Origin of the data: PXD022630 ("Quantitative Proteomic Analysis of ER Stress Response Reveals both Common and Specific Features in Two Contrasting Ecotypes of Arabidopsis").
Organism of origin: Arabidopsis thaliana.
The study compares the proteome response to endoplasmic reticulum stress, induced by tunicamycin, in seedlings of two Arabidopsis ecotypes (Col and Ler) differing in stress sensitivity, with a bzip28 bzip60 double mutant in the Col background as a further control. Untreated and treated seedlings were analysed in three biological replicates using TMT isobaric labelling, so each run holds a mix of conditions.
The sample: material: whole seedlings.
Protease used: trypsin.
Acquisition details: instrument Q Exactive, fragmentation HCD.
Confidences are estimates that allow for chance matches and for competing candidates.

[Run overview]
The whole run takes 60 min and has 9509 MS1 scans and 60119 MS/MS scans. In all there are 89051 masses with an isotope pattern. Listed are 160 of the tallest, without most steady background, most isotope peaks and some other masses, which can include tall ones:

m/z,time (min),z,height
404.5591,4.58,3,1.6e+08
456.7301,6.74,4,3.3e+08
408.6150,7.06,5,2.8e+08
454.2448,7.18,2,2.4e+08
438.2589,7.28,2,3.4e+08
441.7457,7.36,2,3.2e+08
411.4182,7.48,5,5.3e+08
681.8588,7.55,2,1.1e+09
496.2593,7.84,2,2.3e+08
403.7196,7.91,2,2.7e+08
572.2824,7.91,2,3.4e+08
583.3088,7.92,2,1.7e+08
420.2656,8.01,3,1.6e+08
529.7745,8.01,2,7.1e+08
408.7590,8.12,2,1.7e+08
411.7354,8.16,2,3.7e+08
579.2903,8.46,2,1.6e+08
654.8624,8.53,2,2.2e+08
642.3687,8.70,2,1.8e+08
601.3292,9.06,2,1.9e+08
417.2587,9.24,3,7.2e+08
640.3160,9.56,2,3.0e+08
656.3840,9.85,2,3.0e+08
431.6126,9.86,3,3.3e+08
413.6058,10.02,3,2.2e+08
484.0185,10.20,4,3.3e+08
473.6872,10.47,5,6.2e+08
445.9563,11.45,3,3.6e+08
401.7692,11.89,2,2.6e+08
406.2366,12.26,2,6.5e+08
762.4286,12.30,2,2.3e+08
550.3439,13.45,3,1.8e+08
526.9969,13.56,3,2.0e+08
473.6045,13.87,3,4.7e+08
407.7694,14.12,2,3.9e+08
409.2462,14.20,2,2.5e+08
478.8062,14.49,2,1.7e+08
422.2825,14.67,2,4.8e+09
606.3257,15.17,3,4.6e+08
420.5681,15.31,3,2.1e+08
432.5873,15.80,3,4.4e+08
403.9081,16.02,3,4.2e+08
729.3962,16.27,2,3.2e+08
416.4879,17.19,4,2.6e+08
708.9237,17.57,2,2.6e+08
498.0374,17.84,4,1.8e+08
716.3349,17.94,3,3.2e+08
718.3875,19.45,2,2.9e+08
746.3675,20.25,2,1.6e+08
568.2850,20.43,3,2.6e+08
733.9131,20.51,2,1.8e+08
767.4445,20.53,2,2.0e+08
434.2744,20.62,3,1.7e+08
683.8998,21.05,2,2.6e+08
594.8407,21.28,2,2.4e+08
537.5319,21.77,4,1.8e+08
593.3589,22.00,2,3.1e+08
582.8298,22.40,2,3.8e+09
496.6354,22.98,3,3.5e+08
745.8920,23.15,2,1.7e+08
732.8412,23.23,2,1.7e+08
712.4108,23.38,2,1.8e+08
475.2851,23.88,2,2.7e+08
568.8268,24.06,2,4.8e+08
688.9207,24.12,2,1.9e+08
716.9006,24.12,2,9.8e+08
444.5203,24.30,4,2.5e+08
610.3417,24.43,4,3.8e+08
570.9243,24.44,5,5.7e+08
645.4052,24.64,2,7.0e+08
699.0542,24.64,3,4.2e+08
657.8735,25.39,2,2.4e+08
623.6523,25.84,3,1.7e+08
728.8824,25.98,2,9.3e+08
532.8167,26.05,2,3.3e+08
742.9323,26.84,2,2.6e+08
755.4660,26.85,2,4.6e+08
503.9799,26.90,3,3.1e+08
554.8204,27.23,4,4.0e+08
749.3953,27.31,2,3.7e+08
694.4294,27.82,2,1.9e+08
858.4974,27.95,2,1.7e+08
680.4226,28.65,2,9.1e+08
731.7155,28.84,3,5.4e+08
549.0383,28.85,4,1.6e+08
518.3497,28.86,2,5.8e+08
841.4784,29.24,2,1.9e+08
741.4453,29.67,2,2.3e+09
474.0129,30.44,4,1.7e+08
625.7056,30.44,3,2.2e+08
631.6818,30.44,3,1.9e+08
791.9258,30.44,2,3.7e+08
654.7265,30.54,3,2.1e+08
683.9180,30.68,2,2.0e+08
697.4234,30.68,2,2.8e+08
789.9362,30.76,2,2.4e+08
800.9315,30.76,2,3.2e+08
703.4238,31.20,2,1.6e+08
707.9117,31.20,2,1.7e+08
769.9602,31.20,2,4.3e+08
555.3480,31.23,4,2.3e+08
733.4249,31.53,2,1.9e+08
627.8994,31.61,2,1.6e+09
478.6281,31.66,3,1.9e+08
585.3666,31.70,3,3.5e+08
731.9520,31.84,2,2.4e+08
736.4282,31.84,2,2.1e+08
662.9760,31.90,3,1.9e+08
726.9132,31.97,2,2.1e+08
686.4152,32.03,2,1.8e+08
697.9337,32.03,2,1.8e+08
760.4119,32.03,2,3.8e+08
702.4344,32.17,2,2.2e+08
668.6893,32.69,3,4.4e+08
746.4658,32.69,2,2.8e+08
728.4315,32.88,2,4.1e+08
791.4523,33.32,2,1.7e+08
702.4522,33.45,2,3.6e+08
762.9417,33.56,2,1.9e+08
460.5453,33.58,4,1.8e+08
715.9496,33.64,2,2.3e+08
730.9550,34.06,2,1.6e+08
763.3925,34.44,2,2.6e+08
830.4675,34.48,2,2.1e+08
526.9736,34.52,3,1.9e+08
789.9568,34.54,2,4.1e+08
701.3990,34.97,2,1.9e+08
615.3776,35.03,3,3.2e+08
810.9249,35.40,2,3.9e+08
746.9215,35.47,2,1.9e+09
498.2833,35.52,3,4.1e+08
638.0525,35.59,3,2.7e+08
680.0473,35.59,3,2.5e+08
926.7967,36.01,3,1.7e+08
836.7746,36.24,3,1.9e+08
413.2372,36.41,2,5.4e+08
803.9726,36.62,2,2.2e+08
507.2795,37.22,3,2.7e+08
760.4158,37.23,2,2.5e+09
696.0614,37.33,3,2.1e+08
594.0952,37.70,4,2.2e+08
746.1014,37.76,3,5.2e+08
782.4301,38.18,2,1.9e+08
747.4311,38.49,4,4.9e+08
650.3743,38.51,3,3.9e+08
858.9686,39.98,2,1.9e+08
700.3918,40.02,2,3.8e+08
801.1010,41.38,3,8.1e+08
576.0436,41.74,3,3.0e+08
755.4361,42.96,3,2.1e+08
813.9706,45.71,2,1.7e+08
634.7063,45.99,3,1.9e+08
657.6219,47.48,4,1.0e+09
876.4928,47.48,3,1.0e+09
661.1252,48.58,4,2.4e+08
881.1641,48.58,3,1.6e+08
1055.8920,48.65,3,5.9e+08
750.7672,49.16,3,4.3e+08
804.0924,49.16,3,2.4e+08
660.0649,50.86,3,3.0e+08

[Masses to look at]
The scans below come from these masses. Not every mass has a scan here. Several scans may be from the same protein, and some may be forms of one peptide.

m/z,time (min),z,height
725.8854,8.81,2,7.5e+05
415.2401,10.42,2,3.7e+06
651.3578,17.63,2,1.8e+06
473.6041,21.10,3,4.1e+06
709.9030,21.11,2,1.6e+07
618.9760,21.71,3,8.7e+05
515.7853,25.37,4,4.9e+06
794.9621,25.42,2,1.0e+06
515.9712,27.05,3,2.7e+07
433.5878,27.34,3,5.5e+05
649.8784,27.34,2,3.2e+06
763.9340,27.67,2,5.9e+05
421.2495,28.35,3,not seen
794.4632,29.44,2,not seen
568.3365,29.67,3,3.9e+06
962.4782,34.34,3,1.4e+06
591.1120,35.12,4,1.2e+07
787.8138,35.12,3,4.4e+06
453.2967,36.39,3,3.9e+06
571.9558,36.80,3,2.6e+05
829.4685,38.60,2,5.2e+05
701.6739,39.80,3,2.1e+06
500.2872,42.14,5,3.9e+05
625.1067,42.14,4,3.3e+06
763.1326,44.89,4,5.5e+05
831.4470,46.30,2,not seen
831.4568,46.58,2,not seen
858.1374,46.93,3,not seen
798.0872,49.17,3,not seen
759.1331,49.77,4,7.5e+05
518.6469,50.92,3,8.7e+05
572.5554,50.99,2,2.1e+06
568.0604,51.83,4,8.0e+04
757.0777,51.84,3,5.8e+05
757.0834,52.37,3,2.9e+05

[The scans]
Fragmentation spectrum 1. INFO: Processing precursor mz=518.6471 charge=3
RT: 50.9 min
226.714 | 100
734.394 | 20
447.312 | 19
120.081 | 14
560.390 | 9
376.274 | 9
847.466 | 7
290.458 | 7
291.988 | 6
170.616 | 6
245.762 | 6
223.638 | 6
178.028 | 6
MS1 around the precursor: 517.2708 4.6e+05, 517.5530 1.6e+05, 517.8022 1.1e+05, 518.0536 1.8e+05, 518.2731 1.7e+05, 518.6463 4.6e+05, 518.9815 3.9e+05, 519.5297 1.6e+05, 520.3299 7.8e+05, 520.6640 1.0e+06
Leading candidate: (+229.16)-EFIDLFIAK(+229.16)
Match confidence: 95%
Marked peaks: 120.081 -> immonium F | 376.274 -> y1 | 447.312 -> y2 | 560.390 -> y3 | 734.394 -> b4 | 847.466 -> b5

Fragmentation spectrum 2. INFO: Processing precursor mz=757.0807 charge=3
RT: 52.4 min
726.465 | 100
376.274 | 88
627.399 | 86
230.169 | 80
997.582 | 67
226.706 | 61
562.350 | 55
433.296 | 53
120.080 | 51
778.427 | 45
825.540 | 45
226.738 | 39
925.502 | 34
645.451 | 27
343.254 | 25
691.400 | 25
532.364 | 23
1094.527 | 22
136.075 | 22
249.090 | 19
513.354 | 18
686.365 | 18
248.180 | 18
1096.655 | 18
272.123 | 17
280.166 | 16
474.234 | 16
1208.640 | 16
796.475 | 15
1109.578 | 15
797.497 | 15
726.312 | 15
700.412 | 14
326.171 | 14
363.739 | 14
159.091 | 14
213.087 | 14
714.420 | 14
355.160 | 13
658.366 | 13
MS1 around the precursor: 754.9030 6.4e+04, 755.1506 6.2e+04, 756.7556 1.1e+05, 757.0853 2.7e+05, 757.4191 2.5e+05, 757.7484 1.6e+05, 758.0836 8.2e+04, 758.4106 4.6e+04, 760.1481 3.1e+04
Leading candidate: (+229.16)-IVANVVGDVTM(+15.99)FSEWK(+229.16)
Match confidence: 99%
Marked peaks: 120.080 -> immonium F | 159.091 -> immonium W | 230.169 -> whole tag | 249.090 -> int(TM(+15.99)) | 272.123 -> int(VGD) | 343.254 -> b1 | 376.274 -> y1 | 513.354 -> b3 | 562.350 -> y2 | 627.399 -> b4 | 691.400 -> y3 | 726.465 -> b5 | 778.427 -> y4 | 825.540 -> b6 | 925.502 -> y5 | 997.582 -> b8 | 1096.655 -> b9 | 1109.578 -> y7-CH4SO | 1208.640 -> y8-CH4SO

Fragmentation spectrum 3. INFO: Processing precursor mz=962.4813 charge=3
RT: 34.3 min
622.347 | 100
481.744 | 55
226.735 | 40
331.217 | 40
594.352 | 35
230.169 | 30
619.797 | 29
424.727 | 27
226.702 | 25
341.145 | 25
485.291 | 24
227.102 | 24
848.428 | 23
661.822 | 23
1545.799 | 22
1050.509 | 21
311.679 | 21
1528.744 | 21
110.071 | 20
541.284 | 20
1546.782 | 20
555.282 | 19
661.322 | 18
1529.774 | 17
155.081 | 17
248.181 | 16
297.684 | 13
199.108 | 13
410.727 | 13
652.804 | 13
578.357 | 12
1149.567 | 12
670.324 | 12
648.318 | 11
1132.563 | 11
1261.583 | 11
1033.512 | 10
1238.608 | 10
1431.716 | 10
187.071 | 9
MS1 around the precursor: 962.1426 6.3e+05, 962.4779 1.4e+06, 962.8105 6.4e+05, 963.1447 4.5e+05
Leading candidate: no confident match

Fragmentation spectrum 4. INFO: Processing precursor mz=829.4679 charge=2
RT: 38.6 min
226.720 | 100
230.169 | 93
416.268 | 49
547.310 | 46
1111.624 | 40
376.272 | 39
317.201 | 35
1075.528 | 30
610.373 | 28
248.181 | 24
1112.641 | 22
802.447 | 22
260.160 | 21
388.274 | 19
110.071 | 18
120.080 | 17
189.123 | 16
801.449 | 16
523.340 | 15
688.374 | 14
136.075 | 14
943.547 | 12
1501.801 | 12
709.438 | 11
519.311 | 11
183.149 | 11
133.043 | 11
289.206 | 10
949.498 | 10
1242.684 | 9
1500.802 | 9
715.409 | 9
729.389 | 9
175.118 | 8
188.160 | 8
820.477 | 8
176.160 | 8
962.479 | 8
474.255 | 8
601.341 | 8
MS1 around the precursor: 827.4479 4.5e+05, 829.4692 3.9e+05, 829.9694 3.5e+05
Leading candidate: (+229.16)-SVMPASFVSFK(+229.16)
Match confidence: 99%
Marked peaks: 120.080 -> immonium F | 230.169 -> whole tag | 289.206 -> a1 | 317.201 -> b1 | 376.272 -> y1 | 388.274 -> a2 | 416.268 -> b2 | 519.311 -> a3 | 523.340 -> y2 | 547.310 -> b3 | 610.373 -> y3 | 709.438 -> y4 | 715.409 -> b5 | 802.447 -> b6 | 820.477 -> prec-H2O^2+ | 943.547 -> y6 | 949.498 -> b7 | 1111.624 -> y8 | 1112.641 -> y8 M+1 | 1242.684 -> y9

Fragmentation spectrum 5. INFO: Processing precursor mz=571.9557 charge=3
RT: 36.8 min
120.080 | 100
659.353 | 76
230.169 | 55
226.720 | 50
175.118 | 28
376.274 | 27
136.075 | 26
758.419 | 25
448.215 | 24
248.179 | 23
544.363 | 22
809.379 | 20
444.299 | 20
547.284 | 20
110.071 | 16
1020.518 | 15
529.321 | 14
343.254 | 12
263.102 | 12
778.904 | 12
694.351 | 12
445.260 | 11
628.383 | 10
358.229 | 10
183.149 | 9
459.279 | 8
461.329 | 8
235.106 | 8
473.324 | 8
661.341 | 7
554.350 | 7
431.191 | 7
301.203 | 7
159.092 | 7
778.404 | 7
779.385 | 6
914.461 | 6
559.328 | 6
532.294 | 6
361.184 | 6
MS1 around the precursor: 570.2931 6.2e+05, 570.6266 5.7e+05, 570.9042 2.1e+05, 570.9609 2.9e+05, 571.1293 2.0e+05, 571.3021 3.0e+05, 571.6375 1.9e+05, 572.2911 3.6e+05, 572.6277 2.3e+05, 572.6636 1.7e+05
Leading candidate: (+229.16)-QSVDVFDFVSGER
Match confidence: 99%
Marked peaks: 120.080 -> immonium F | 175.118 -> y1 | 230.169 -> whole tag | 235.106 -> int(FD-CO) | 263.102 -> int(FD) | 358.229 -> b1 | 361.184 -> y3 | 431.191 -> y4-NH3 | 445.260 -> b2 | 448.215 -> y4 | 547.284 -> y5 | 659.353 -> b4 | 694.351 -> y6 | 758.419 -> b5 | 809.379 -> y7 | 1020.518 -> b7

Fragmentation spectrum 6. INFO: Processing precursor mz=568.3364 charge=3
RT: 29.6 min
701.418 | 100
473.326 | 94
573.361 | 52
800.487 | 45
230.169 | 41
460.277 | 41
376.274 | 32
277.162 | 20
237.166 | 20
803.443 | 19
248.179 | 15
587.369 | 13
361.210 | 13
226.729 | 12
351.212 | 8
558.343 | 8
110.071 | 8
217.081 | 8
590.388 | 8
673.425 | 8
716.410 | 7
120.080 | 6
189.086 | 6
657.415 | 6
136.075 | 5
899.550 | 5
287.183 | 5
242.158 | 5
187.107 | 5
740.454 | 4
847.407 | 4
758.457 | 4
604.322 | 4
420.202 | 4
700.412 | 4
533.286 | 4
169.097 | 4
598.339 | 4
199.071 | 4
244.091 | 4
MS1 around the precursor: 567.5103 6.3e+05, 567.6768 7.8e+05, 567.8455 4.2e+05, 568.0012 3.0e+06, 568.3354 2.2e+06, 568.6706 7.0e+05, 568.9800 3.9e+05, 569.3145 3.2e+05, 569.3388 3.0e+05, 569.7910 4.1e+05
Leading candidate: (+229.16)-MVIQVVSENPK(+229.16) as its M+1 isotope
Match confidence: 99%
Marked peaks: 169.097 -> int(VS-H2O) | 187.107 -> int(VS) | 189.086 -> int(SE-CO) | 199.071 -> int(SE-H2O) | 217.081 -> int(SE) | 230.169 -> whole tag | 237.166 -> y2^2+ | 244.091 -> int(EN) | 361.210 -> b1 | 376.274 -> y1 | 460.277 -> b2 | 473.326 -> y2 | 573.361 -> b3 | 587.369 -> y3 | 673.425 -> a4 | 701.418 -> b4 | 716.410 -> y4 | 800.487 -> b5 | 803.443 -> y5 | 899.550 -> b6

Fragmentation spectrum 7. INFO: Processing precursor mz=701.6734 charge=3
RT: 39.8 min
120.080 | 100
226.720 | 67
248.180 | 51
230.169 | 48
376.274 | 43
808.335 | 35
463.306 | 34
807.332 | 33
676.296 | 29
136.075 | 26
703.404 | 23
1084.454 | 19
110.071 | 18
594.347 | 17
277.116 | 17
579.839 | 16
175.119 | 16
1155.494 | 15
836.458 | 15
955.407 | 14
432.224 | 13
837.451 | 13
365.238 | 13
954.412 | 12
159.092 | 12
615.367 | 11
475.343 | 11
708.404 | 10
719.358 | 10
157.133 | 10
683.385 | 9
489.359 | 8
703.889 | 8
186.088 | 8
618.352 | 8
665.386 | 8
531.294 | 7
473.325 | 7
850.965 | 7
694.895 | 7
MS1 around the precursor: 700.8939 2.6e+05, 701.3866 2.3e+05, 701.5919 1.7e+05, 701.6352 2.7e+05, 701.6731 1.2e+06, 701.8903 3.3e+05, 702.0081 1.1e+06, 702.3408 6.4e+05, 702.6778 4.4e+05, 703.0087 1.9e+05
Leading candidate: (+229.16)-SDEDMFEAIGNAMSK(+229.16)
Match confidence: 99%
Marked peaks: 120.080 -> immonium F | 230.169 -> whole tag | 376.274 -> y1 | 432.224 -> b2 | 463.306 -> y2 | 594.347 -> y3 | 665.386 -> y4 | 676.296 -> b4 | 807.332 -> b5 | 808.335 -> b5 M+1 | 836.458 -> y6 | 837.451 -> y6 M+1 | 954.412 -> b6 | 955.407 -> b6 M+1

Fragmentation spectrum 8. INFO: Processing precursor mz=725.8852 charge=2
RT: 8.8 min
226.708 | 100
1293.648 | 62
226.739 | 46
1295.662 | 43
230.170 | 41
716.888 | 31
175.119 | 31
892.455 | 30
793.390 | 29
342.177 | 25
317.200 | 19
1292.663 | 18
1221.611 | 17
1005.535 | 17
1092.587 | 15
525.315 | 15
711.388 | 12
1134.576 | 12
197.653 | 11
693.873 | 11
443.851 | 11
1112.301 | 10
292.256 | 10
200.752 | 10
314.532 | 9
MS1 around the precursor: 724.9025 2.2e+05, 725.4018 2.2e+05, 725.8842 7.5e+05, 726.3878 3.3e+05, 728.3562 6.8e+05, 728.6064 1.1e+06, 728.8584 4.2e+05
Leading candidate: (+229.16)-SSSSSAGVLSPSR
Match confidence: 95%
Marked peaks: 175.119 -> y1 | 230.170 -> whole tag | 317.200 -> b1 | 342.177 -> y3-NH3 | 716.888 -> prec-H2O^2+ | 793.390 -> b7 | 892.455 -> b8 | 1005.535 -> b9 | 1092.587 -> b10 | 1134.576 -> y12

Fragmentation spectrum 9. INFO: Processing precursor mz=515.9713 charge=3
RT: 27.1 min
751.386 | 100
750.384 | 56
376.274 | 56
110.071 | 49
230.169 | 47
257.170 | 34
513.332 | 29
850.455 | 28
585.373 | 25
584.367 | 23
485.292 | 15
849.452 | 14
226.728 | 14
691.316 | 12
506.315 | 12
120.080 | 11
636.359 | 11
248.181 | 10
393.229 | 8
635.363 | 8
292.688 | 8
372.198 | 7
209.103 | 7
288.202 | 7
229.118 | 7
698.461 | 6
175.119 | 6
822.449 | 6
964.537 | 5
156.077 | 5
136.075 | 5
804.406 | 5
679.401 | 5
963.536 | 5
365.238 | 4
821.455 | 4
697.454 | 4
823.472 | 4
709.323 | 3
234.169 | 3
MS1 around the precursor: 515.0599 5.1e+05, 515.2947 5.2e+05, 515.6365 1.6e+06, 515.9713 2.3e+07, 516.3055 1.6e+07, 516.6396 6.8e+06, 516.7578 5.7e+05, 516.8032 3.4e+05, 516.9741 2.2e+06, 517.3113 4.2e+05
Leading candidate: (+229.16)-YLEDVIAHK(+229.16)
Match confidence: 99%
Marked peaks: 110.071 -> immonium H | 136.075 -> immonium Y | 209.103 -> int(AH) | 230.169 -> whole tag | 257.170 -> y2^2+ | 292.688 -> y3^2+ | 365.238 -> a1 | 376.274 -> y1 | 393.229 -> b1 | 506.315 -> b2 | 513.332 -> y2 | 584.367 -> y3 | 635.363 -> b3 | 697.454 -> y4 | 750.384 -> b4 | 821.455 -> a5 | 849.452 -> b5

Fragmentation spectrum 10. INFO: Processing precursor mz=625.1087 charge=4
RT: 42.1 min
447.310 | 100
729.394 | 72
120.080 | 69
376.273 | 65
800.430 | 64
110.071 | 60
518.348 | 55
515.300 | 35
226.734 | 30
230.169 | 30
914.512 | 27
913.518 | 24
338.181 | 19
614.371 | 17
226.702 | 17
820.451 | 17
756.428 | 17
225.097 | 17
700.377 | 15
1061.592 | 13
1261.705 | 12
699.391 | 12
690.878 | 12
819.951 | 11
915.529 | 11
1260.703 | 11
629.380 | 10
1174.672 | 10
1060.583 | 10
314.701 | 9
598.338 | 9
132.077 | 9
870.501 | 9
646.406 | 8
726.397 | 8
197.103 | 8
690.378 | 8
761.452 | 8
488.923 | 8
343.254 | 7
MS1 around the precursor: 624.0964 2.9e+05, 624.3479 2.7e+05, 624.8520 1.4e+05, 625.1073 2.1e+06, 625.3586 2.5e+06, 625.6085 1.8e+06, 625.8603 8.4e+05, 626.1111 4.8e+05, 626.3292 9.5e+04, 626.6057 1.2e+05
Leading candidate: (+229.16)-GLDVDALFISHIQVNQAAK(+229.16)
Match confidence: 99%
Marked peaks: 110.071 -> immonium H | 120.080 -> immonium F | 197.103 -> int(SH-CO) | 225.097 -> int(SH) | 230.169 -> whole tag | 338.181 -> int(ISH) | 376.273 -> y1 | 447.310 -> y2 | 515.300 -> b3 | 518.348 -> y3 | 614.371 -> b4 | 629.380 -> y4-NH3 | 646.406 -> y4 | 690.378 -> b11-H2O^2+ | 690.878 -> b11-H2O^2+ M+1 | 729.394 -> b5 | 800.430 -> b6 | 819.951 -> b13^2+ | 820.451 -> b13^2+ M+1 | 913.518 -> b7 | 914.512 -> b7 M+1 | 915.529 -> b7 M+2 | 1060.583 -> b8 | 1061.592 -> b8 M+1 | 1260.703 -> b10 | 1261.705 -> b10 M+1

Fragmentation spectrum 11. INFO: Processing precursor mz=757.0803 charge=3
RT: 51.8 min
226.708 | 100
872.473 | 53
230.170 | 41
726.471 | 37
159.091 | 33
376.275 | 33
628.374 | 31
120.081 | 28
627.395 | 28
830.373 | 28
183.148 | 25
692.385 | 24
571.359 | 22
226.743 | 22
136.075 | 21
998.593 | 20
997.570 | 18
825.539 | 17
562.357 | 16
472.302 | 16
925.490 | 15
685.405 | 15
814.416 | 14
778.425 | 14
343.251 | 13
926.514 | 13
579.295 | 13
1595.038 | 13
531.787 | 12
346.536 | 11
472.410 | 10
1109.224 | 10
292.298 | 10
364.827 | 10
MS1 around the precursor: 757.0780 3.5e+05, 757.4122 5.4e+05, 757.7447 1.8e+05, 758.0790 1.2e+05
Same precursor as scan 2. Shared peaks include scan 2's b4, b5, b6, b8, y1, y2, y4 and y5.
Leading candidate: (+229.16)-IVANVVGDVTM(+15.99)FSEWK(+229.16)
Match confidence: 99%
Marked peaks: 120.081 -> immonium F | 159.091 -> immonium W | 230.170 -> whole tag | 343.251 -> b1 | 376.275 -> y1 | 562.357 -> y2 | 627.395 -> b4 | 726.471 -> b5 | 778.425 -> y4 | 825.539 -> b6 | 925.490 -> y5 | 997.570 -> b8

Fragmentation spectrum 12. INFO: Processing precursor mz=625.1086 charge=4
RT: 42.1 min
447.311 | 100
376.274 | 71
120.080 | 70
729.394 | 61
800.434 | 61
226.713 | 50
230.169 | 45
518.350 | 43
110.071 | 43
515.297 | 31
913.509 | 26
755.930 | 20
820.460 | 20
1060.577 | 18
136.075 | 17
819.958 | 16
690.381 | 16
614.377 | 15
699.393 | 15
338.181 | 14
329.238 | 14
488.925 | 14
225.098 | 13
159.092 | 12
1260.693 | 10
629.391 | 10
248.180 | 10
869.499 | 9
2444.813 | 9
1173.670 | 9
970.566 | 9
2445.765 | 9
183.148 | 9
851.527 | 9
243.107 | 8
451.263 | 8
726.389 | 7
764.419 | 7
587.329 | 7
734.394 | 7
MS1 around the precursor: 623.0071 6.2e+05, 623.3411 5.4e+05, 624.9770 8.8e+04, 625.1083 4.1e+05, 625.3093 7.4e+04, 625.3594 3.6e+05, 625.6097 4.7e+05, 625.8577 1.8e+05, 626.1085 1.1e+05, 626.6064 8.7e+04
The same precursor as scan 10 and at about the same time. Shared peaks include scan 10's b6, b7, b8, b10, b13^2+, y1, y2 and y3.
Leading candidate: (+229.16)-GLDVDALFISHIQVNQAAK(+229.16)
Match confidence: 99%
Marked peaks: 110.071 -> immonium H | 120.080 -> immonium F | 225.098 -> int(SH) | 230.169 -> whole tag | 243.107 -> int(NQ) | 338.181 -> int(ISH) | 376.274 -> y1 | 447.311 -> y2 | 451.263 -> int(ISHI) | 515.297 -> b3 | 518.350 -> y3 | 614.377 -> b4 | 629.391 -> y4-NH3 | 690.381 -> b11-H2O^2+ | 699.393 -> b11^2+ | 729.394 -> b5 | 755.930 -> b12^2+ | 800.434 -> b6 | 819.958 -> b13^2+ | 820.460 -> b13^2+ M+1 | 869.499 -> b14^2+ | 913.509 -> b7 | 970.566 -> y7-NH3 | 1060.577 -> b8 | 1173.670 -> b9 | 1260.693 -> b10

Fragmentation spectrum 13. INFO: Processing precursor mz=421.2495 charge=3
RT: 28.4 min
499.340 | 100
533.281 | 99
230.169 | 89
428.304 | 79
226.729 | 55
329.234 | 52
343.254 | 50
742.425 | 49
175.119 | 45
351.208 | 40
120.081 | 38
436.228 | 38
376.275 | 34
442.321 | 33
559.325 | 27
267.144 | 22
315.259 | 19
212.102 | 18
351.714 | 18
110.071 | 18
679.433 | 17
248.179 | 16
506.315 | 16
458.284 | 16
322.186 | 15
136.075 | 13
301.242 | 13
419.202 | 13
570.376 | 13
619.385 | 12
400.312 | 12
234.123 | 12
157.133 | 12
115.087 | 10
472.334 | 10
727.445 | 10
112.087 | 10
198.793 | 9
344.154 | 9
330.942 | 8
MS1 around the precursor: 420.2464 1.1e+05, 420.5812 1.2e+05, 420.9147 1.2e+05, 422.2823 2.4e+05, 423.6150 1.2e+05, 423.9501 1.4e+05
Leading candidate: (+229.16)-VVALDPNFR as its M+2 isotope
Match confidence: 99%
Marked peaks: 112.087 -> immonium R-NH3 | 120.081 -> immonium F | 175.119 -> y1 | 212.102 -> int(PN) | 230.169 -> whole tag | 267.144 -> y4^2+ | 301.242 -> a1 | 322.186 -> y2 | 329.234 -> b1 | 400.312 -> a2 | 419.202 -> y3-NH3 | 428.304 -> b2 | 436.228 -> y3 | 499.340 -> b3 | 533.281 -> y4 | 727.445 -> b5

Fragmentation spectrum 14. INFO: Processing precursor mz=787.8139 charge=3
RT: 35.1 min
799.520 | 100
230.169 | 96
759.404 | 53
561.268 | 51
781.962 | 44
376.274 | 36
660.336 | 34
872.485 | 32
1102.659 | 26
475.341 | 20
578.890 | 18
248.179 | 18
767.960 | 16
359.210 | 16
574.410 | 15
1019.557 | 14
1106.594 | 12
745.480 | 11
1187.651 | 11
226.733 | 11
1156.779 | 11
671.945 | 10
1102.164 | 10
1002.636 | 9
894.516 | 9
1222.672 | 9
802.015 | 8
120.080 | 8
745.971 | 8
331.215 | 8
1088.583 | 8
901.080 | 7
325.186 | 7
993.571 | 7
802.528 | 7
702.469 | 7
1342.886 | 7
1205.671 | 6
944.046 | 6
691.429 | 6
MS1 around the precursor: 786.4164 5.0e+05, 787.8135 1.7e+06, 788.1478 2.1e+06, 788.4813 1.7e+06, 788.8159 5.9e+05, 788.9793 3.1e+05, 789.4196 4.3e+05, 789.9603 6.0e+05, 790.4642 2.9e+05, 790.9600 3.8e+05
Leading candidate: (+229.16)-ESDVVIFSVK(+229.16)PQVVK(+229.16)
Match confidence: 99%
Marked peaks: 120.080 -> immonium F | 230.169 -> whole tag | 325.186 -> int(PQV) | 331.215 -> a1 | 359.210 -> b1 | 376.274 -> y1 | 475.341 -> y2 | 561.268 -> b3 | 574.410 -> y3 | 578.890 -> y6^2+ | 660.336 -> b4 | 671.945 -> y8^2+ | 691.429 -> int(FSVK(+229.16)) | 702.469 -> y4 | 745.480 -> y9^2+ | 745.971 -> y9^2+ M+1 | 759.404 -> b5 | 781.962 -> b10^2+ | 799.520 -> y5 | 802.015 -> y10^2+ | 802.528 -> y10^2+ M+1 | 872.485 -> b6 | 894.516 -> b12^2+ | 901.080 -> y12^2+ | 944.046 -> b13^2+ | 993.571 -> b14^2+ | 1019.557 -> b7 | 1088.583 -> b8-H2O | 1106.594 -> b8 | 1156.779 -> y6 | 1187.651 -> b9-H2O | 1205.671 -> b9 | 1342.886 -> y8

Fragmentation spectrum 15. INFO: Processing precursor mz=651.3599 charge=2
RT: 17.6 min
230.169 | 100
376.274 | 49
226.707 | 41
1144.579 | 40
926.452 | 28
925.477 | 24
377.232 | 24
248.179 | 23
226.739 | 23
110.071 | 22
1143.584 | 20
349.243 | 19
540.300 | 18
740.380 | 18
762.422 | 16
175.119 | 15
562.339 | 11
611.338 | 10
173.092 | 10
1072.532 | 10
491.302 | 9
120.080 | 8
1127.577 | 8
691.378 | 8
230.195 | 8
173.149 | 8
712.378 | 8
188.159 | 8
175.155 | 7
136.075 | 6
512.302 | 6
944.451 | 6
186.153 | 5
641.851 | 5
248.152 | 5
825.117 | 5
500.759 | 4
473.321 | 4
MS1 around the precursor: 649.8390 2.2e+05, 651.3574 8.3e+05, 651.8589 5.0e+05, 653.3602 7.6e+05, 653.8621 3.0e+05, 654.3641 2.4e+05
Leading candidate: (+229.16)-FYAEADK(+229.16)
Match confidence: 99%
Marked peaks: 120.080 -> immonium F | 136.075 -> immonium Y | 230.169 -> whole tag | 349.243 -> a1 | 376.274 -> y1 | 491.302 -> y2 | 512.302 -> a2 | 540.300 -> b2 | 562.339 -> y3 | 611.338 -> b3 | 691.378 -> y4 | 712.378 -> a4 | 740.380 -> b4 | 762.422 -> y5 | 925.477 -> y6 | 926.452 -> b6

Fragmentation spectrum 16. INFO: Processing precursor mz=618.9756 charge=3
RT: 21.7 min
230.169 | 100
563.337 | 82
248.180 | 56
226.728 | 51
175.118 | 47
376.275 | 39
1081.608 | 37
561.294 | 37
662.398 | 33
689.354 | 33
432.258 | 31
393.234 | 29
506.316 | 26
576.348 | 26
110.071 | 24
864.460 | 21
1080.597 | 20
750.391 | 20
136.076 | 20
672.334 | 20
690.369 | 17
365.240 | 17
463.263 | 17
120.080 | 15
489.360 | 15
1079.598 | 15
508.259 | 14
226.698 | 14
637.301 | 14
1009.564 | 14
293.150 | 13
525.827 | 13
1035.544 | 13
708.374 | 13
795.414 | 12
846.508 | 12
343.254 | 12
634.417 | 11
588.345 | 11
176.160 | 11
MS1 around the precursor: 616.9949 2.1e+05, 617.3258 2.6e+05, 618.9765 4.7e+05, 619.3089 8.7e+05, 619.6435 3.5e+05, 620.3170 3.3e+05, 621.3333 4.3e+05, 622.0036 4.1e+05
Leading candidate: (+229.16)-YLGVSN(+0.98)GNMQEGSLR
Match confidence: 90%
Marked peaks: 136.076 -> immonium Y | 175.118 -> y1 | 230.169 -> whole tag | 365.240 -> a1 | 393.234 -> b1 | 432.258 -> y4 | 506.316 -> b2 | 561.294 -> y5 | 563.337 -> b3 | 634.417 -> a4 | 662.398 -> b4 | 672.334 -> y6-NH3 | 689.354 -> y6 | 690.369 -> y6 M+1 | 864.460 -> b6 | 1035.544 -> b8

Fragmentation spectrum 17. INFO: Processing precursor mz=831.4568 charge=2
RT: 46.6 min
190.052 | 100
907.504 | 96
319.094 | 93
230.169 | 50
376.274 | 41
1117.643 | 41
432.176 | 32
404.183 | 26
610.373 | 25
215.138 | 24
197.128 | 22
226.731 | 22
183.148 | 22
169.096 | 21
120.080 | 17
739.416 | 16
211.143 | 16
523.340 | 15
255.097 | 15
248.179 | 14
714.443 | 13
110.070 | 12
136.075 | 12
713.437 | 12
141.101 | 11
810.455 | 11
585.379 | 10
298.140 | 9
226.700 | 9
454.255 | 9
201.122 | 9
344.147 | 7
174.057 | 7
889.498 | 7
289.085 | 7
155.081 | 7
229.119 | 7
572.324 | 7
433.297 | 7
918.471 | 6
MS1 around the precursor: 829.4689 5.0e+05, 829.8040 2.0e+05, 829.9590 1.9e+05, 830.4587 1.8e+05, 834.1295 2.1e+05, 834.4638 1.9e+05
Leading candidate: (+42.01)-M(+15.99)EILPIPAESFK(+229.16)
Match confidence: 90%
Marked peaks: 120.080 -> immonium F | 141.101 -> int(PA-CO) | 169.096 -> int(PA) | 183.148 -> int(LP-CO) | 190.052 -> b1 | 211.143 -> int(LP) | 230.169 -> whole tag | 255.097 -> b2-CH4SO | 298.140 -> int(PAE) | 319.094 -> b2 | 376.274 -> y1 | 404.183 -> a3 | 432.176 -> b3 | 454.255 -> y6^2+ | 523.340 -> y2 | 610.373 -> y3 | 739.416 -> y4 | 810.455 -> y5 | 889.498 -> y6-H2O | 907.504 -> y6 | 1117.643 -> y8

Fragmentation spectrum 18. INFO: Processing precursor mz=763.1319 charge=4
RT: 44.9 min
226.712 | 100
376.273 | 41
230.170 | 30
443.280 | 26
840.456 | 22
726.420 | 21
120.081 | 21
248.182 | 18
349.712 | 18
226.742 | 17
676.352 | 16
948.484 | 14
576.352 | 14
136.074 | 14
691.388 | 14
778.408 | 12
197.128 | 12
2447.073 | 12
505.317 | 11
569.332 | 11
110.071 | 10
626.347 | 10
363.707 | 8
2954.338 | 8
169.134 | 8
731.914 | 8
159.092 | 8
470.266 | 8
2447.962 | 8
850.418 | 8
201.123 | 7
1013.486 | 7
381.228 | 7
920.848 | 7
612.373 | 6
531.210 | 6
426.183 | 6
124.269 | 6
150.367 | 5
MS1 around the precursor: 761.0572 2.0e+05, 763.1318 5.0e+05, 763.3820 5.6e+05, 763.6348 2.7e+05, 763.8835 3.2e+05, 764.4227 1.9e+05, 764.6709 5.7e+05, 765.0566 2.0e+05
Leading candidate: (+229.16)-VNPWNVEATGEALNEALSM(+15.99)SDAEK(+229.16)
Match confidence: 90%
Marked peaks: 159.092 -> immonium W | 230.170 -> whole tag | 376.273 -> y1 | 443.280 -> b2 | 505.317 -> y2 | 576.352 -> y3 | 691.388 -> y4 | 726.420 -> b4 | 778.408 -> y5 | 840.456 -> b5 | 948.484 -> y7-CH4SO

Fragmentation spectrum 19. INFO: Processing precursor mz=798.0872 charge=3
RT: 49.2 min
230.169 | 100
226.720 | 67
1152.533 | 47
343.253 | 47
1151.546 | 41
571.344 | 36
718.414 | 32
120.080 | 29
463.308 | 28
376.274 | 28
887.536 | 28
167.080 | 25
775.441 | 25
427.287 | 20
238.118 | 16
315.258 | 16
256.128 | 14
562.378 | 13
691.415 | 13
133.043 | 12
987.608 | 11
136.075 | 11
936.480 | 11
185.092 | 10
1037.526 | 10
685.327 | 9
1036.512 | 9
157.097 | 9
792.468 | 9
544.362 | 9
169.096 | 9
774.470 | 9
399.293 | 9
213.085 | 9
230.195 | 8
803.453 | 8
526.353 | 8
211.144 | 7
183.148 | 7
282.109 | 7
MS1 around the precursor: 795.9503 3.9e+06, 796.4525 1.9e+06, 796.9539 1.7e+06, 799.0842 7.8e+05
Leading candidate: no peptide assigned

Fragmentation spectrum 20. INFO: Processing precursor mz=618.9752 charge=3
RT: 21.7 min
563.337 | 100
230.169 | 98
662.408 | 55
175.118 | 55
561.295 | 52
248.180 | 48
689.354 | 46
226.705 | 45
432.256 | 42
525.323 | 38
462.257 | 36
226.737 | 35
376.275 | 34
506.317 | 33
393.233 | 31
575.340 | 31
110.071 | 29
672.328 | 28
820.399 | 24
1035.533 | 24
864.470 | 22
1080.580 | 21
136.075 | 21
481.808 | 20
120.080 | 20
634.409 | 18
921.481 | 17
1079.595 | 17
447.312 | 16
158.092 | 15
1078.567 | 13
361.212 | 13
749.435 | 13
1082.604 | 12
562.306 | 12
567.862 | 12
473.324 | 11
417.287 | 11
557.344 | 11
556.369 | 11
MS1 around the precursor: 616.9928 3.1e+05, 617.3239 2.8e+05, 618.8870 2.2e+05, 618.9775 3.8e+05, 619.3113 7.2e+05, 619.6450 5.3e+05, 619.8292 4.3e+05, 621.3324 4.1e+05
The same precursor as scan 16 and at about the same time. The peaks in common include that scan's b3, b4, b6, b8, y1, y4, y5 and y6.
Leading candidate: (+229.16)-YLGVSN(+0.98)GNMQEGSLR
Match confidence: 98%
Marked peaks: 136.075 -> immonium Y | 158.092 -> y1-NH3 | 175.118 -> y1 | 230.169 -> whole tag | 393.233 -> b1 | 432.256 -> y4 | 506.317 -> b2 | 561.295 -> y5 | 562.306 -> y5 M+1 | 563.337 -> b3 | 634.409 -> a4 | 662.408 -> b4 | 672.328 -> y6-NH3 | 689.354 -> y6 | 749.435 -> b5 | 820.399 -> y7 | 864.470 -> b6 | 921.481 -> b7 | 1035.533 -> b8

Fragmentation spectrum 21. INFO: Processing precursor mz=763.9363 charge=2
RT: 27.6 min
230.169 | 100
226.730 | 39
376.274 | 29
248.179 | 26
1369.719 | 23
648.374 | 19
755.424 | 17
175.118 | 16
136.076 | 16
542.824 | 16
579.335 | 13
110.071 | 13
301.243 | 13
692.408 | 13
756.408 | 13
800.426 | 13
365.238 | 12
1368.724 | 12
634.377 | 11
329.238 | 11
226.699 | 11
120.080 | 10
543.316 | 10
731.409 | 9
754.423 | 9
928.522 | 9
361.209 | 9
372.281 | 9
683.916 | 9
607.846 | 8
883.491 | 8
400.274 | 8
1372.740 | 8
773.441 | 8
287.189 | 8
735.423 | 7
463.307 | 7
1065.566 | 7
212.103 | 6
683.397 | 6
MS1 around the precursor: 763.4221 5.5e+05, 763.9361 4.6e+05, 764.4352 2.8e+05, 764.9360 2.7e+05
Leading candidate: (+229.16)-MLGLEYQSK(+229.16)
Match confidence: 99%
Marked peaks: 136.076 -> immonium Y | 230.169 -> whole tag | 361.209 -> b1 | 376.274 -> y1 | 463.307 -> y2 | 754.423 -> y4 | 755.424 -> prec-NH3^2+ | 773.441 -> b5

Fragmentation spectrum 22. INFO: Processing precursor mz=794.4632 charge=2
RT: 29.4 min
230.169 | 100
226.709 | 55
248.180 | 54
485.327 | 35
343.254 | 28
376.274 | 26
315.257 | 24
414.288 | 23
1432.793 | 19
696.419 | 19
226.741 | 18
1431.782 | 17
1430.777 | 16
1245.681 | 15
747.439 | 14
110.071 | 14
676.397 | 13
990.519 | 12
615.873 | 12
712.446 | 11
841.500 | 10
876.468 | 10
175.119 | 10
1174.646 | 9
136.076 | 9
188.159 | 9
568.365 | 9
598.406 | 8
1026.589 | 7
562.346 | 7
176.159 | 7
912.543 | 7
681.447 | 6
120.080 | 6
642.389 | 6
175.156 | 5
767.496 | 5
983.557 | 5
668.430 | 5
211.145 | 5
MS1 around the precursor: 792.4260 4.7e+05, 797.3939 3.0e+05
Leading candidate: (+229.16)-IAAINEAGGWK(+229.16)
Match confidence: 90%
Could also be: (+229.16)-IAALNEAGGWK(+229.16) (confidence 10%)
These differ only by I and L, which have the same mass.
Marked peaks for the leading candidate: 230.169 -> whole tag | 315.257 -> a1 | 343.254 -> b1 | 376.274 -> y1 | 414.288 -> b2 | 485.327 -> b3 | 562.346 -> y2 | 598.406 -> b4 | 676.397 -> y4 | 712.446 -> b5 | 747.439 -> y5 | 841.500 -> b6 | 876.468 -> y6 | 912.543 -> b7 | 990.519 -> y7 | 1026.589 -> b9 | 1174.646 -> y9 | 1245.681 -> y10

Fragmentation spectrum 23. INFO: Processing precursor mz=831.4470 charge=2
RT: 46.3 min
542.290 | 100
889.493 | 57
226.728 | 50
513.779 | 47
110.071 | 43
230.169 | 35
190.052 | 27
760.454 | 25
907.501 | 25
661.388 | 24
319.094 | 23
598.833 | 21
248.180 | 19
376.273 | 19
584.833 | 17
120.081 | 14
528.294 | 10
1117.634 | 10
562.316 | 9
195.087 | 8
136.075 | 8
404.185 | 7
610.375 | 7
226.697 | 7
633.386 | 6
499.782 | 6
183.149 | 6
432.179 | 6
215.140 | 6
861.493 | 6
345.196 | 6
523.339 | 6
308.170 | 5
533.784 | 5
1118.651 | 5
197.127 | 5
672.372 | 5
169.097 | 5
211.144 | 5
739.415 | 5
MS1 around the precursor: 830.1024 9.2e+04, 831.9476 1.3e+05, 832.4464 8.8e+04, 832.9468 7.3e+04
The same precursor as scan 17 and at about the same time. Shared peaks include that scan's b2, b3, y1, y2, y3, y4, y6 and y8.
Leading candidate: (+42.01)-M(+15.99)EILPIPAESFK(+229.16)
Match confidence: 90%
Marked peaks: 120.081 -> immonium F | 190.052 -> b1 | 230.169 -> whole tag | 319.094 -> b2 | 376.273 -> y1 | 404.185 -> a3 | 432.179 -> b3 | 523.339 -> y2 | 610.375 -> y3 | 739.415 -> y4 | 889.493 -> y6-H2O | 907.501 -> y6 | 1117.634 -> y8 | 1118.651 -> y8 M+1

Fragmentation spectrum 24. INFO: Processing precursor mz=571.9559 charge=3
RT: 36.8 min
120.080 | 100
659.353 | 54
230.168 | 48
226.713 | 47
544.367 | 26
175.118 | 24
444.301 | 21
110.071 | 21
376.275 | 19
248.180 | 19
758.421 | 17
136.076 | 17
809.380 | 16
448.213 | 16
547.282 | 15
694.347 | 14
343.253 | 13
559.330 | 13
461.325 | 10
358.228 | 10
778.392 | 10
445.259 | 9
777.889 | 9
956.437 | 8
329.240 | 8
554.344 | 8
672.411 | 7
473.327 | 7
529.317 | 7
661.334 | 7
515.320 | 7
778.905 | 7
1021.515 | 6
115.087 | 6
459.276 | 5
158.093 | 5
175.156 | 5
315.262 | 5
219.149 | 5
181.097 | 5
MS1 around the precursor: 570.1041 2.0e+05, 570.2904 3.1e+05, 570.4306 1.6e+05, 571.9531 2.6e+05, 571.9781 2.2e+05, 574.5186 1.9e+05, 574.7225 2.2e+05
The same precursor as scan 5 and at about the same time. Shared peaks include that scan's b2, b4, b5, y1, y4, y5, y6 and y7.
Leading candidate: (+229.16)-QSVDVFDFVSGER
Match confidence: 99%
Marked peaks: 120.080 -> immonium F | 158.093 -> y1-NH3 | 175.118 -> y1 | 181.097 -> y3^2+ | 230.168 -> whole tag | 358.228 -> b1 | 445.259 -> b2 | 448.213 -> y4 | 547.282 -> y5 | 659.353 -> b4 | 694.347 -> y6 | 758.421 -> b5 | 809.380 -> y7 | 956.437 -> y8

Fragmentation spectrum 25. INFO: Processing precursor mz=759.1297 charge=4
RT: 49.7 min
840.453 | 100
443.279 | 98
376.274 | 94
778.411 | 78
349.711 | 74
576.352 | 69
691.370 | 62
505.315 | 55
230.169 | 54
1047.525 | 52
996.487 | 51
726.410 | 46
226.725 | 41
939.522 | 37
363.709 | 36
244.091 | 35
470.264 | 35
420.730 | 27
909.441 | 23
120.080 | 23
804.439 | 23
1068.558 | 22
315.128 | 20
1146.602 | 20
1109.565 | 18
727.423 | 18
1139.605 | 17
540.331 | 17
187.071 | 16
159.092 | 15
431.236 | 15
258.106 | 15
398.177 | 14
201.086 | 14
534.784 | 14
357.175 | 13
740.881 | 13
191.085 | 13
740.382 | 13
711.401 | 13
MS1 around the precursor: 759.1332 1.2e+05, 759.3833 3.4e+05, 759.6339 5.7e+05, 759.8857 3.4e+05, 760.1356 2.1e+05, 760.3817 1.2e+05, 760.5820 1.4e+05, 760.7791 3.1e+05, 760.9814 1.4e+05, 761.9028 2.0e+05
Compared with scan 18, the neutral mass is about 16.01 Da lighter. Shared peaks include scan 18's b2, b4, b5, y1, y2, y3 and y5.
Leading candidate: (+229.16)-VNPWNVEATGEALNEALSMSDAEK(+229.16)
Match confidence: 99%
Marked peaks: 159.092 -> immonium W | 187.071 -> int(GE) | 201.086 -> int(EA) | 230.169 -> whole tag | 244.091 -> int(NE) | 258.106 -> int(GEA) | 315.128 -> int(NEA) | 357.175 -> int(LNE) | 376.274 -> y1 | 398.177 -> int(NPW) | 443.279 -> b2 | 505.315 -> y2 | 540.331 -> b3 | 576.352 -> y3 | 726.410 -> b4 | 727.423 -> b4 M+1 | 778.411 -> y5 | 840.453 -> b5 | 939.522 -> b6 | 996.487 -> y7 | 1068.558 -> b7 | 1109.565 -> y8 | 1139.605 -> b8

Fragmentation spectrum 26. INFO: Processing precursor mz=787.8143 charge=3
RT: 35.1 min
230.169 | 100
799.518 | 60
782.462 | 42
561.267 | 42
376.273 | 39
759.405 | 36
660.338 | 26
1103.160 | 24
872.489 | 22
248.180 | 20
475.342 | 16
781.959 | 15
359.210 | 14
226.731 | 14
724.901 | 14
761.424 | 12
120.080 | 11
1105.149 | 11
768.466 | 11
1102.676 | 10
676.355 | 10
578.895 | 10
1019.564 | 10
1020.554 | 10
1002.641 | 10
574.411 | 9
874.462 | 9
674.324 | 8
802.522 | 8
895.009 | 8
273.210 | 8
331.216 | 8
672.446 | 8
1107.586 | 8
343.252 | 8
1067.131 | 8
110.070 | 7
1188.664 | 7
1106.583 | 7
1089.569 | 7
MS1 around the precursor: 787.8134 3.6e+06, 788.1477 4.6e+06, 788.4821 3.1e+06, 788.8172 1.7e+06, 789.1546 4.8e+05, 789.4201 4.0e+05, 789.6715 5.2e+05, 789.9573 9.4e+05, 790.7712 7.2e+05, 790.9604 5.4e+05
Same precursor as scan 14 and at about the same time. The peaks in common include that scan's b7, b8, b10^2+, y1, y2, y3, y5 and y6^2+.
Leading candidate: (+229.16)-ESDVVIFSVK(+229.16)PQVVK(+229.16)
Match confidence: 99%
Marked peaks: 120.080 -> immonium F | 230.169 -> whole tag | 331.216 -> a1 | 359.210 -> b1 | 376.273 -> y1 | 475.342 -> y2 | 561.267 -> b3 | 574.411 -> y3 | 578.895 -> y6^2+ | 660.338 -> b4 | 759.405 -> b5 | 781.959 -> b10^2+ | 799.518 -> y5 | 872.489 -> b6 | 1019.564 -> b7 | 1020.554 -> b7 M+1 | 1106.583 -> b8 | 1107.586 -> b8 M+1

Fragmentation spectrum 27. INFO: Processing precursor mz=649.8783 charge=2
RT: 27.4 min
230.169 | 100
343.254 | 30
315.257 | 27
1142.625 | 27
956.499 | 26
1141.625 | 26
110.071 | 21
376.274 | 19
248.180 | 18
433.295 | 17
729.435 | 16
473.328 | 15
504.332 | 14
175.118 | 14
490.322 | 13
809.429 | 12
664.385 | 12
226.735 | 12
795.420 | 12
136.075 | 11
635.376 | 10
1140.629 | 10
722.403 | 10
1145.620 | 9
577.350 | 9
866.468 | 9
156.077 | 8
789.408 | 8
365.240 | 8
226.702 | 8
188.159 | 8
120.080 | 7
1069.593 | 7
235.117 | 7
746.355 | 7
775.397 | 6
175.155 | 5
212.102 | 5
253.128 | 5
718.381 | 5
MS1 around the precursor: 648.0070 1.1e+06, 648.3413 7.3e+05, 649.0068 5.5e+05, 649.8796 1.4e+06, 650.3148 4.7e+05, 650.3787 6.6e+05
Leading candidate: (+229.16)-IFSSMAGK(+229.16)
Match confidence: 99%
Marked peaks: 120.080 -> immonium F | 230.169 -> whole tag | 315.257 -> a1 | 343.254 -> b1 | 376.274 -> y1 | 433.295 -> y2 | 490.322 -> b2 | 504.332 -> y3 | 577.350 -> b3 | 635.376 -> y4 | 664.385 -> b4 | 722.403 -> y5 | 795.420 -> b5 | 809.429 -> y6 | 866.468 -> b6 | 956.499 -> y7

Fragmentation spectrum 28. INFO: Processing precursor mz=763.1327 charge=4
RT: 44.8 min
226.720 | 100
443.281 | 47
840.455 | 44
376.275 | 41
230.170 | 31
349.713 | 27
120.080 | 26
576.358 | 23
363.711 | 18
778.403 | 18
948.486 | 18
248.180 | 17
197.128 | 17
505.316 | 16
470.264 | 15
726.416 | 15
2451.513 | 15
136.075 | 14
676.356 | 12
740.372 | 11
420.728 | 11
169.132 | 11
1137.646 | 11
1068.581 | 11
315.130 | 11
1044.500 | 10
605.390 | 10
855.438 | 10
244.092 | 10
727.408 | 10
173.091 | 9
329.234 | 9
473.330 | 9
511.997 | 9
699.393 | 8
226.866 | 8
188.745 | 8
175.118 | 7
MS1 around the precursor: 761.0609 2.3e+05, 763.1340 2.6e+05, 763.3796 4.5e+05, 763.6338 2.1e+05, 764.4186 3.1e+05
The same precursor as scan 18 and at about the same time. The peaks in common include scan 18's b2, b4, b5, y1, y2, y3 and y5.
Leading candidate: (+229.16)-VNPWNVEATGEALNEALSM(+15.99)SDAEK(+229.16)
Match confidence: 90%
Marked peaks: 230.170 -> whole tag | 315.130 -> int(NEA) | 329.234 -> b1 | 376.275 -> y1 | 443.281 -> b2 | 505.316 -> y2 | 576.358 -> y3 | 726.416 -> b4 | 727.408 -> b4 M+1 | 778.403 -> y5 | 840.455 -> b5 | 948.486 -> y7-CH4SO | 1068.581 -> b7

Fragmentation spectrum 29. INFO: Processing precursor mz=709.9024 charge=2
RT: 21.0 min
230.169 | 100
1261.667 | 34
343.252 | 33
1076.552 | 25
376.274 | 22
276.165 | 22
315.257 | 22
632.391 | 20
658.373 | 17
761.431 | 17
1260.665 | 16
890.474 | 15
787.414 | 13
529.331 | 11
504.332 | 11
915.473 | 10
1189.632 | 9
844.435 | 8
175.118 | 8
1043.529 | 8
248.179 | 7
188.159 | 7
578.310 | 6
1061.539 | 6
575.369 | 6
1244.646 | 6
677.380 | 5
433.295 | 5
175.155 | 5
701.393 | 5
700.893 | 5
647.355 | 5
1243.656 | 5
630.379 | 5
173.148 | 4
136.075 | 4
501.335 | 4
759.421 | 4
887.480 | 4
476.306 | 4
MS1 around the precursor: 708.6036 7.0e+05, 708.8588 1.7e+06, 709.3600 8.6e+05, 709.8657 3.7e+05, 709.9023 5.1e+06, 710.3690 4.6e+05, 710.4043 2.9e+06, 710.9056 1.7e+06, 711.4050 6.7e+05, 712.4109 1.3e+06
Leading candidate: (+229.16)-LWEEGAQK(+229.16)
Match confidence: 99%
Marked peaks: 230.169 -> whole tag | 315.257 -> a1 | 343.252 -> b1 | 376.274 -> y1 | 501.335 -> a2 | 504.332 -> y2 | 529.331 -> b2 | 575.369 -> y3 | 630.379 -> a3 | 632.391 -> y4 | 658.373 -> b3 | 700.893 -> prec-H2O^2+ | 701.393 -> prec-NH3^2+ | 759.421 -> a4 | 761.431 -> y5 | 787.414 -> b4 | 844.435 -> b5 | 887.480 -> a6 | 890.474 -> y6 | 915.473 -> b6 | 1043.529 -> b7 | 1076.552 -> y7

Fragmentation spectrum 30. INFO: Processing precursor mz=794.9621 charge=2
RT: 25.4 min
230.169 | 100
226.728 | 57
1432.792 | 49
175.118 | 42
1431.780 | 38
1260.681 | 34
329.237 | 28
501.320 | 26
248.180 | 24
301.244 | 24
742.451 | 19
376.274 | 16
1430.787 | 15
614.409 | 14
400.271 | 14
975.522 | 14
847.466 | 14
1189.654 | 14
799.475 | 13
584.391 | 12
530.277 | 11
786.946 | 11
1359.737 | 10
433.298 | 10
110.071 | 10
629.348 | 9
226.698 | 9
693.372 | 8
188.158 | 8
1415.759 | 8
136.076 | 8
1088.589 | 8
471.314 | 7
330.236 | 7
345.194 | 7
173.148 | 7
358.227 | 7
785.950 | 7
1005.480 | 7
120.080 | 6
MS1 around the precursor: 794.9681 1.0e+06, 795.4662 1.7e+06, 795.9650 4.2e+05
Leading candidate: (+229.16)-VATIQGLSGTGSLR
Match confidence: 99%
Marked peaks: 175.118 -> y1 | 230.169 -> whole tag | 301.244 -> a1 | 329.237 -> b1 | 330.236 -> b1 M+1 | 400.271 -> b2 | 501.320 -> b3 | 614.409 -> b4 | 742.451 -> b5 | 785.950 -> prec-H2O^2+ | 799.475 -> b6 | 847.466 -> y9 | 975.522 -> y10 | 1088.589 -> y11 | 1189.654 -> y12 | 1260.681 -> y13

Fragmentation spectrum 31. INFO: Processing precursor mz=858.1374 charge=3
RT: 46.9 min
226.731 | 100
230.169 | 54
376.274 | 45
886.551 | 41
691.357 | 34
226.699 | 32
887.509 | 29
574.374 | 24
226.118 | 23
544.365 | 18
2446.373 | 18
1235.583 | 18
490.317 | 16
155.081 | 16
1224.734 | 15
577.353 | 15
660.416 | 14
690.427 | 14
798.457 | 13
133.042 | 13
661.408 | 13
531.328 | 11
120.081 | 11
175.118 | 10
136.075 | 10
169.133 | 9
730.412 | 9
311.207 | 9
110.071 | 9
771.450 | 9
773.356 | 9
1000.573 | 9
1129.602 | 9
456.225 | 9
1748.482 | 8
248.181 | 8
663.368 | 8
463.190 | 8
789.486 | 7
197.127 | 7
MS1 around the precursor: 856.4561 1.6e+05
Leading candidate: (+229.16)-TSIC(+57.02)PVC(+57.02)MGLPGALPVLNSK(+229.16)
Match confidence: 98%
Marked peaks: 133.042 -> immonium C(cam) | 226.118 -> int(PGA) | 230.169 -> whole tag | 376.274 -> y1 | 531.328 -> b3 | 577.353 -> y3 | 660.416 -> y11-H2O^2+ | 663.368 -> a4 | 690.427 -> y4 | 691.357 -> b4 | 789.486 -> y5 | 886.551 -> y6 | 1224.734 -> y10 | 1235.583 -> b9

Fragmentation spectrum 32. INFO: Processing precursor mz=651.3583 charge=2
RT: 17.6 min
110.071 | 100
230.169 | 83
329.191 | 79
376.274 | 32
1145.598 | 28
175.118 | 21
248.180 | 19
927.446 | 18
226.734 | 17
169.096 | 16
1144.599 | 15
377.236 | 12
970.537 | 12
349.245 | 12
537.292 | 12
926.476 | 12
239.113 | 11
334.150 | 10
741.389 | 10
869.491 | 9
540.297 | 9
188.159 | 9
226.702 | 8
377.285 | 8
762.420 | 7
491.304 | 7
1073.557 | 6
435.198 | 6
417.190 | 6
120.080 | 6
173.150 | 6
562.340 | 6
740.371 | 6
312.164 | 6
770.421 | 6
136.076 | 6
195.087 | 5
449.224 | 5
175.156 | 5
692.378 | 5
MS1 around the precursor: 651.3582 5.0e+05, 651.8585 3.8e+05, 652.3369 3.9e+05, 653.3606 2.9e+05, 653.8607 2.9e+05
The same precursor as scan 15 and at about the same time. The peaks in common include scan 15's b2, b4, y1, y2, y3 and y5.
Leading candidate: (+229.16)-FYAEADK(+229.16)
Match confidence: 99%
Marked peaks: 120.080 -> immonium F | 136.076 -> immonium Y | 230.169 -> whole tag | 349.245 -> a1 | 376.274 -> y1 | 377.236 -> b1 | 491.304 -> y2 | 540.297 -> b2 | 562.340 -> y3 | 740.371 -> b4 | 762.420 -> y5

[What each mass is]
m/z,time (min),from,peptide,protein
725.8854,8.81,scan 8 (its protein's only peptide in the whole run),(+229.16)-SSSSSAGVLSPSR,SPY (rests on one peptide)
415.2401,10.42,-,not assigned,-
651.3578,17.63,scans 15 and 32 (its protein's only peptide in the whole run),(+229.16)-FYAEADK(+229.16),At3g51890 (rests on one peptide)
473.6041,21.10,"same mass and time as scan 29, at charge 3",(+229.16)-LWEEGAQK(+229.16),GATB
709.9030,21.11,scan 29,(+229.16)-LWEEGAQK(+229.16),GATB
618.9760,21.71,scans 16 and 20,(+229.16)-YLGVSN(+0.98)GNMQEGSLR,GATB
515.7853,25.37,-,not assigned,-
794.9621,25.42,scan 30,(+229.16)-VATIQGLSGTGSLR,ASP5
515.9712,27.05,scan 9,(+229.16)-YLEDVIAHK(+229.16),RPL17B (or a close relative)
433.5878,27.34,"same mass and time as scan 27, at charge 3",(+229.16)-IFSSMAGK(+229.16),TPS7
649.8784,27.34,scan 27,(+229.16)-IFSSMAGK(+229.16),TPS7
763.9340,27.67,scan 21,(+229.16)-MLGLEYQSK(+229.16),TPS7
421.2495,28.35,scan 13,(+229.16)-VVALDPNFR as its M+2 isotope,TPS7 (or a close relative)
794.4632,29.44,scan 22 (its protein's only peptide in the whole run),(+229.16)-IAAINEAGGWK(+229.16),CSLA2 (or a close relative) (rests on one peptide)
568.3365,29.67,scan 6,(+229.16)-MVIQVVSENPK(+229.16) as its M+1 isotope,GATB
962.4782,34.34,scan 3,not assigned,-
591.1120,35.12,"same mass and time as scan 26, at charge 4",(+229.16)-ESDVVIFSVK(+229.16)PQVVK(+229.16),PROC1
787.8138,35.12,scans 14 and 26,(+229.16)-ESDVVIFSVK(+229.16)PQVVK(+229.16),PROC1
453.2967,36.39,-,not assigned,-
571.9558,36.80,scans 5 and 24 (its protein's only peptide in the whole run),(+229.16)-QSVDVFDFVSGER,hypothetical protein (A0A7G2ETY3) (rests on one peptide)
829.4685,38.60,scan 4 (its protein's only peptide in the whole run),(+229.16)-SVMPASFVSFK(+229.16),OSCA1 (rests on one peptide)
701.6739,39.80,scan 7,(+229.16)-SDEDMFEAIGNAMSK(+229.16),TPS7
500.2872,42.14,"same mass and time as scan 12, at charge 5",(+229.16)-GLDVDALFISHIQVNQAAK(+229.16),RPL17B (or a close relative)
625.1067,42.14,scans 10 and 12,(+229.16)-GLDVDALFISHIQVNQAAK(+229.16),RPL17B (or a close relative)
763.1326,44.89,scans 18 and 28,(+229.16)-VNPWNVEATGEALNEALSM(+15.99)SDAEK(+229.16),TPS7
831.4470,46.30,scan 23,(+42.01)-M(+15.99)EILPIPAESFK(+229.16),PROC1
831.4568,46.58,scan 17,(+42.01)-M(+15.99)EILPIPAESFK(+229.16),PROC1
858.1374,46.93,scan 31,(+229.16)-TSIC(+57.02)PVC(+57.02)MGLPGALPVLNSK(+229.16),GATB
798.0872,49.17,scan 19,not assigned,-
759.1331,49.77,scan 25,(+229.16)-VNPWNVEATGEALNEALSMSDAEK(+229.16),TPS7
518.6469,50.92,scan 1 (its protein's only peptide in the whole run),(+229.16)-EFIDLFIAK(+229.16),DPE1 (rests on one peptide)
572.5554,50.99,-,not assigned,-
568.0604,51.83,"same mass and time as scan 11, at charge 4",(+229.16)-IVANVVGDVTM(+15.99)FSEWK(+229.16),ASP5
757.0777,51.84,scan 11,(+229.16)-IVANVVGDVTM(+15.99)FSEWK(+229.16),ASP5
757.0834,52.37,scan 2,(+229.16)-IVANVVGDVTM(+15.99)FSEWK(+229.16),ASP5

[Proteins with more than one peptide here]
- Scans 2, 11 and 30: 2 peptides of Aspartate aminotransferase, chloroplastic (ASP5, P46248). These scans cover residues 146-159 and 345-360 of its 453 residues.
- Scans 6, 16, 20, 29 and 31: 4 peptides of Glutamyl-tRNA(Gln) amidotransferase subunit B, chloroplastic/mitochondrial (GATB, Q9FV81). These scans cover residues 102-121, 249-263, 322-329 and 495-505 of its 550 residues.
- Scans 7, 13, 18, 21, 25, 27 and 28: 5 peptides of Probable alpha,alpha-trehalose-phosphate synthase [UDP-forming] 7 (TPS7, Q9LMI0). These scans cover residues 274-282, 488-511, 561-569, 759-766 and 781-795 of its 851 residues. 1 of the peptides could also come from a close relative.
- Scans 9, 10 and 12: 2 peptides of Large ribosomal subunit protein uL22y (RPL17B, P51413). These scans cover residues 47-55 and 107-125 of its 175 residues. Each could also come from a close relative.
- Scans 14, 17, 23 and 26: 2 peptides of Pyrroline-5-carboxylate reductase (PROC1, P54904). These scans cover residues 1-12 and 71-85 of its 276 residues.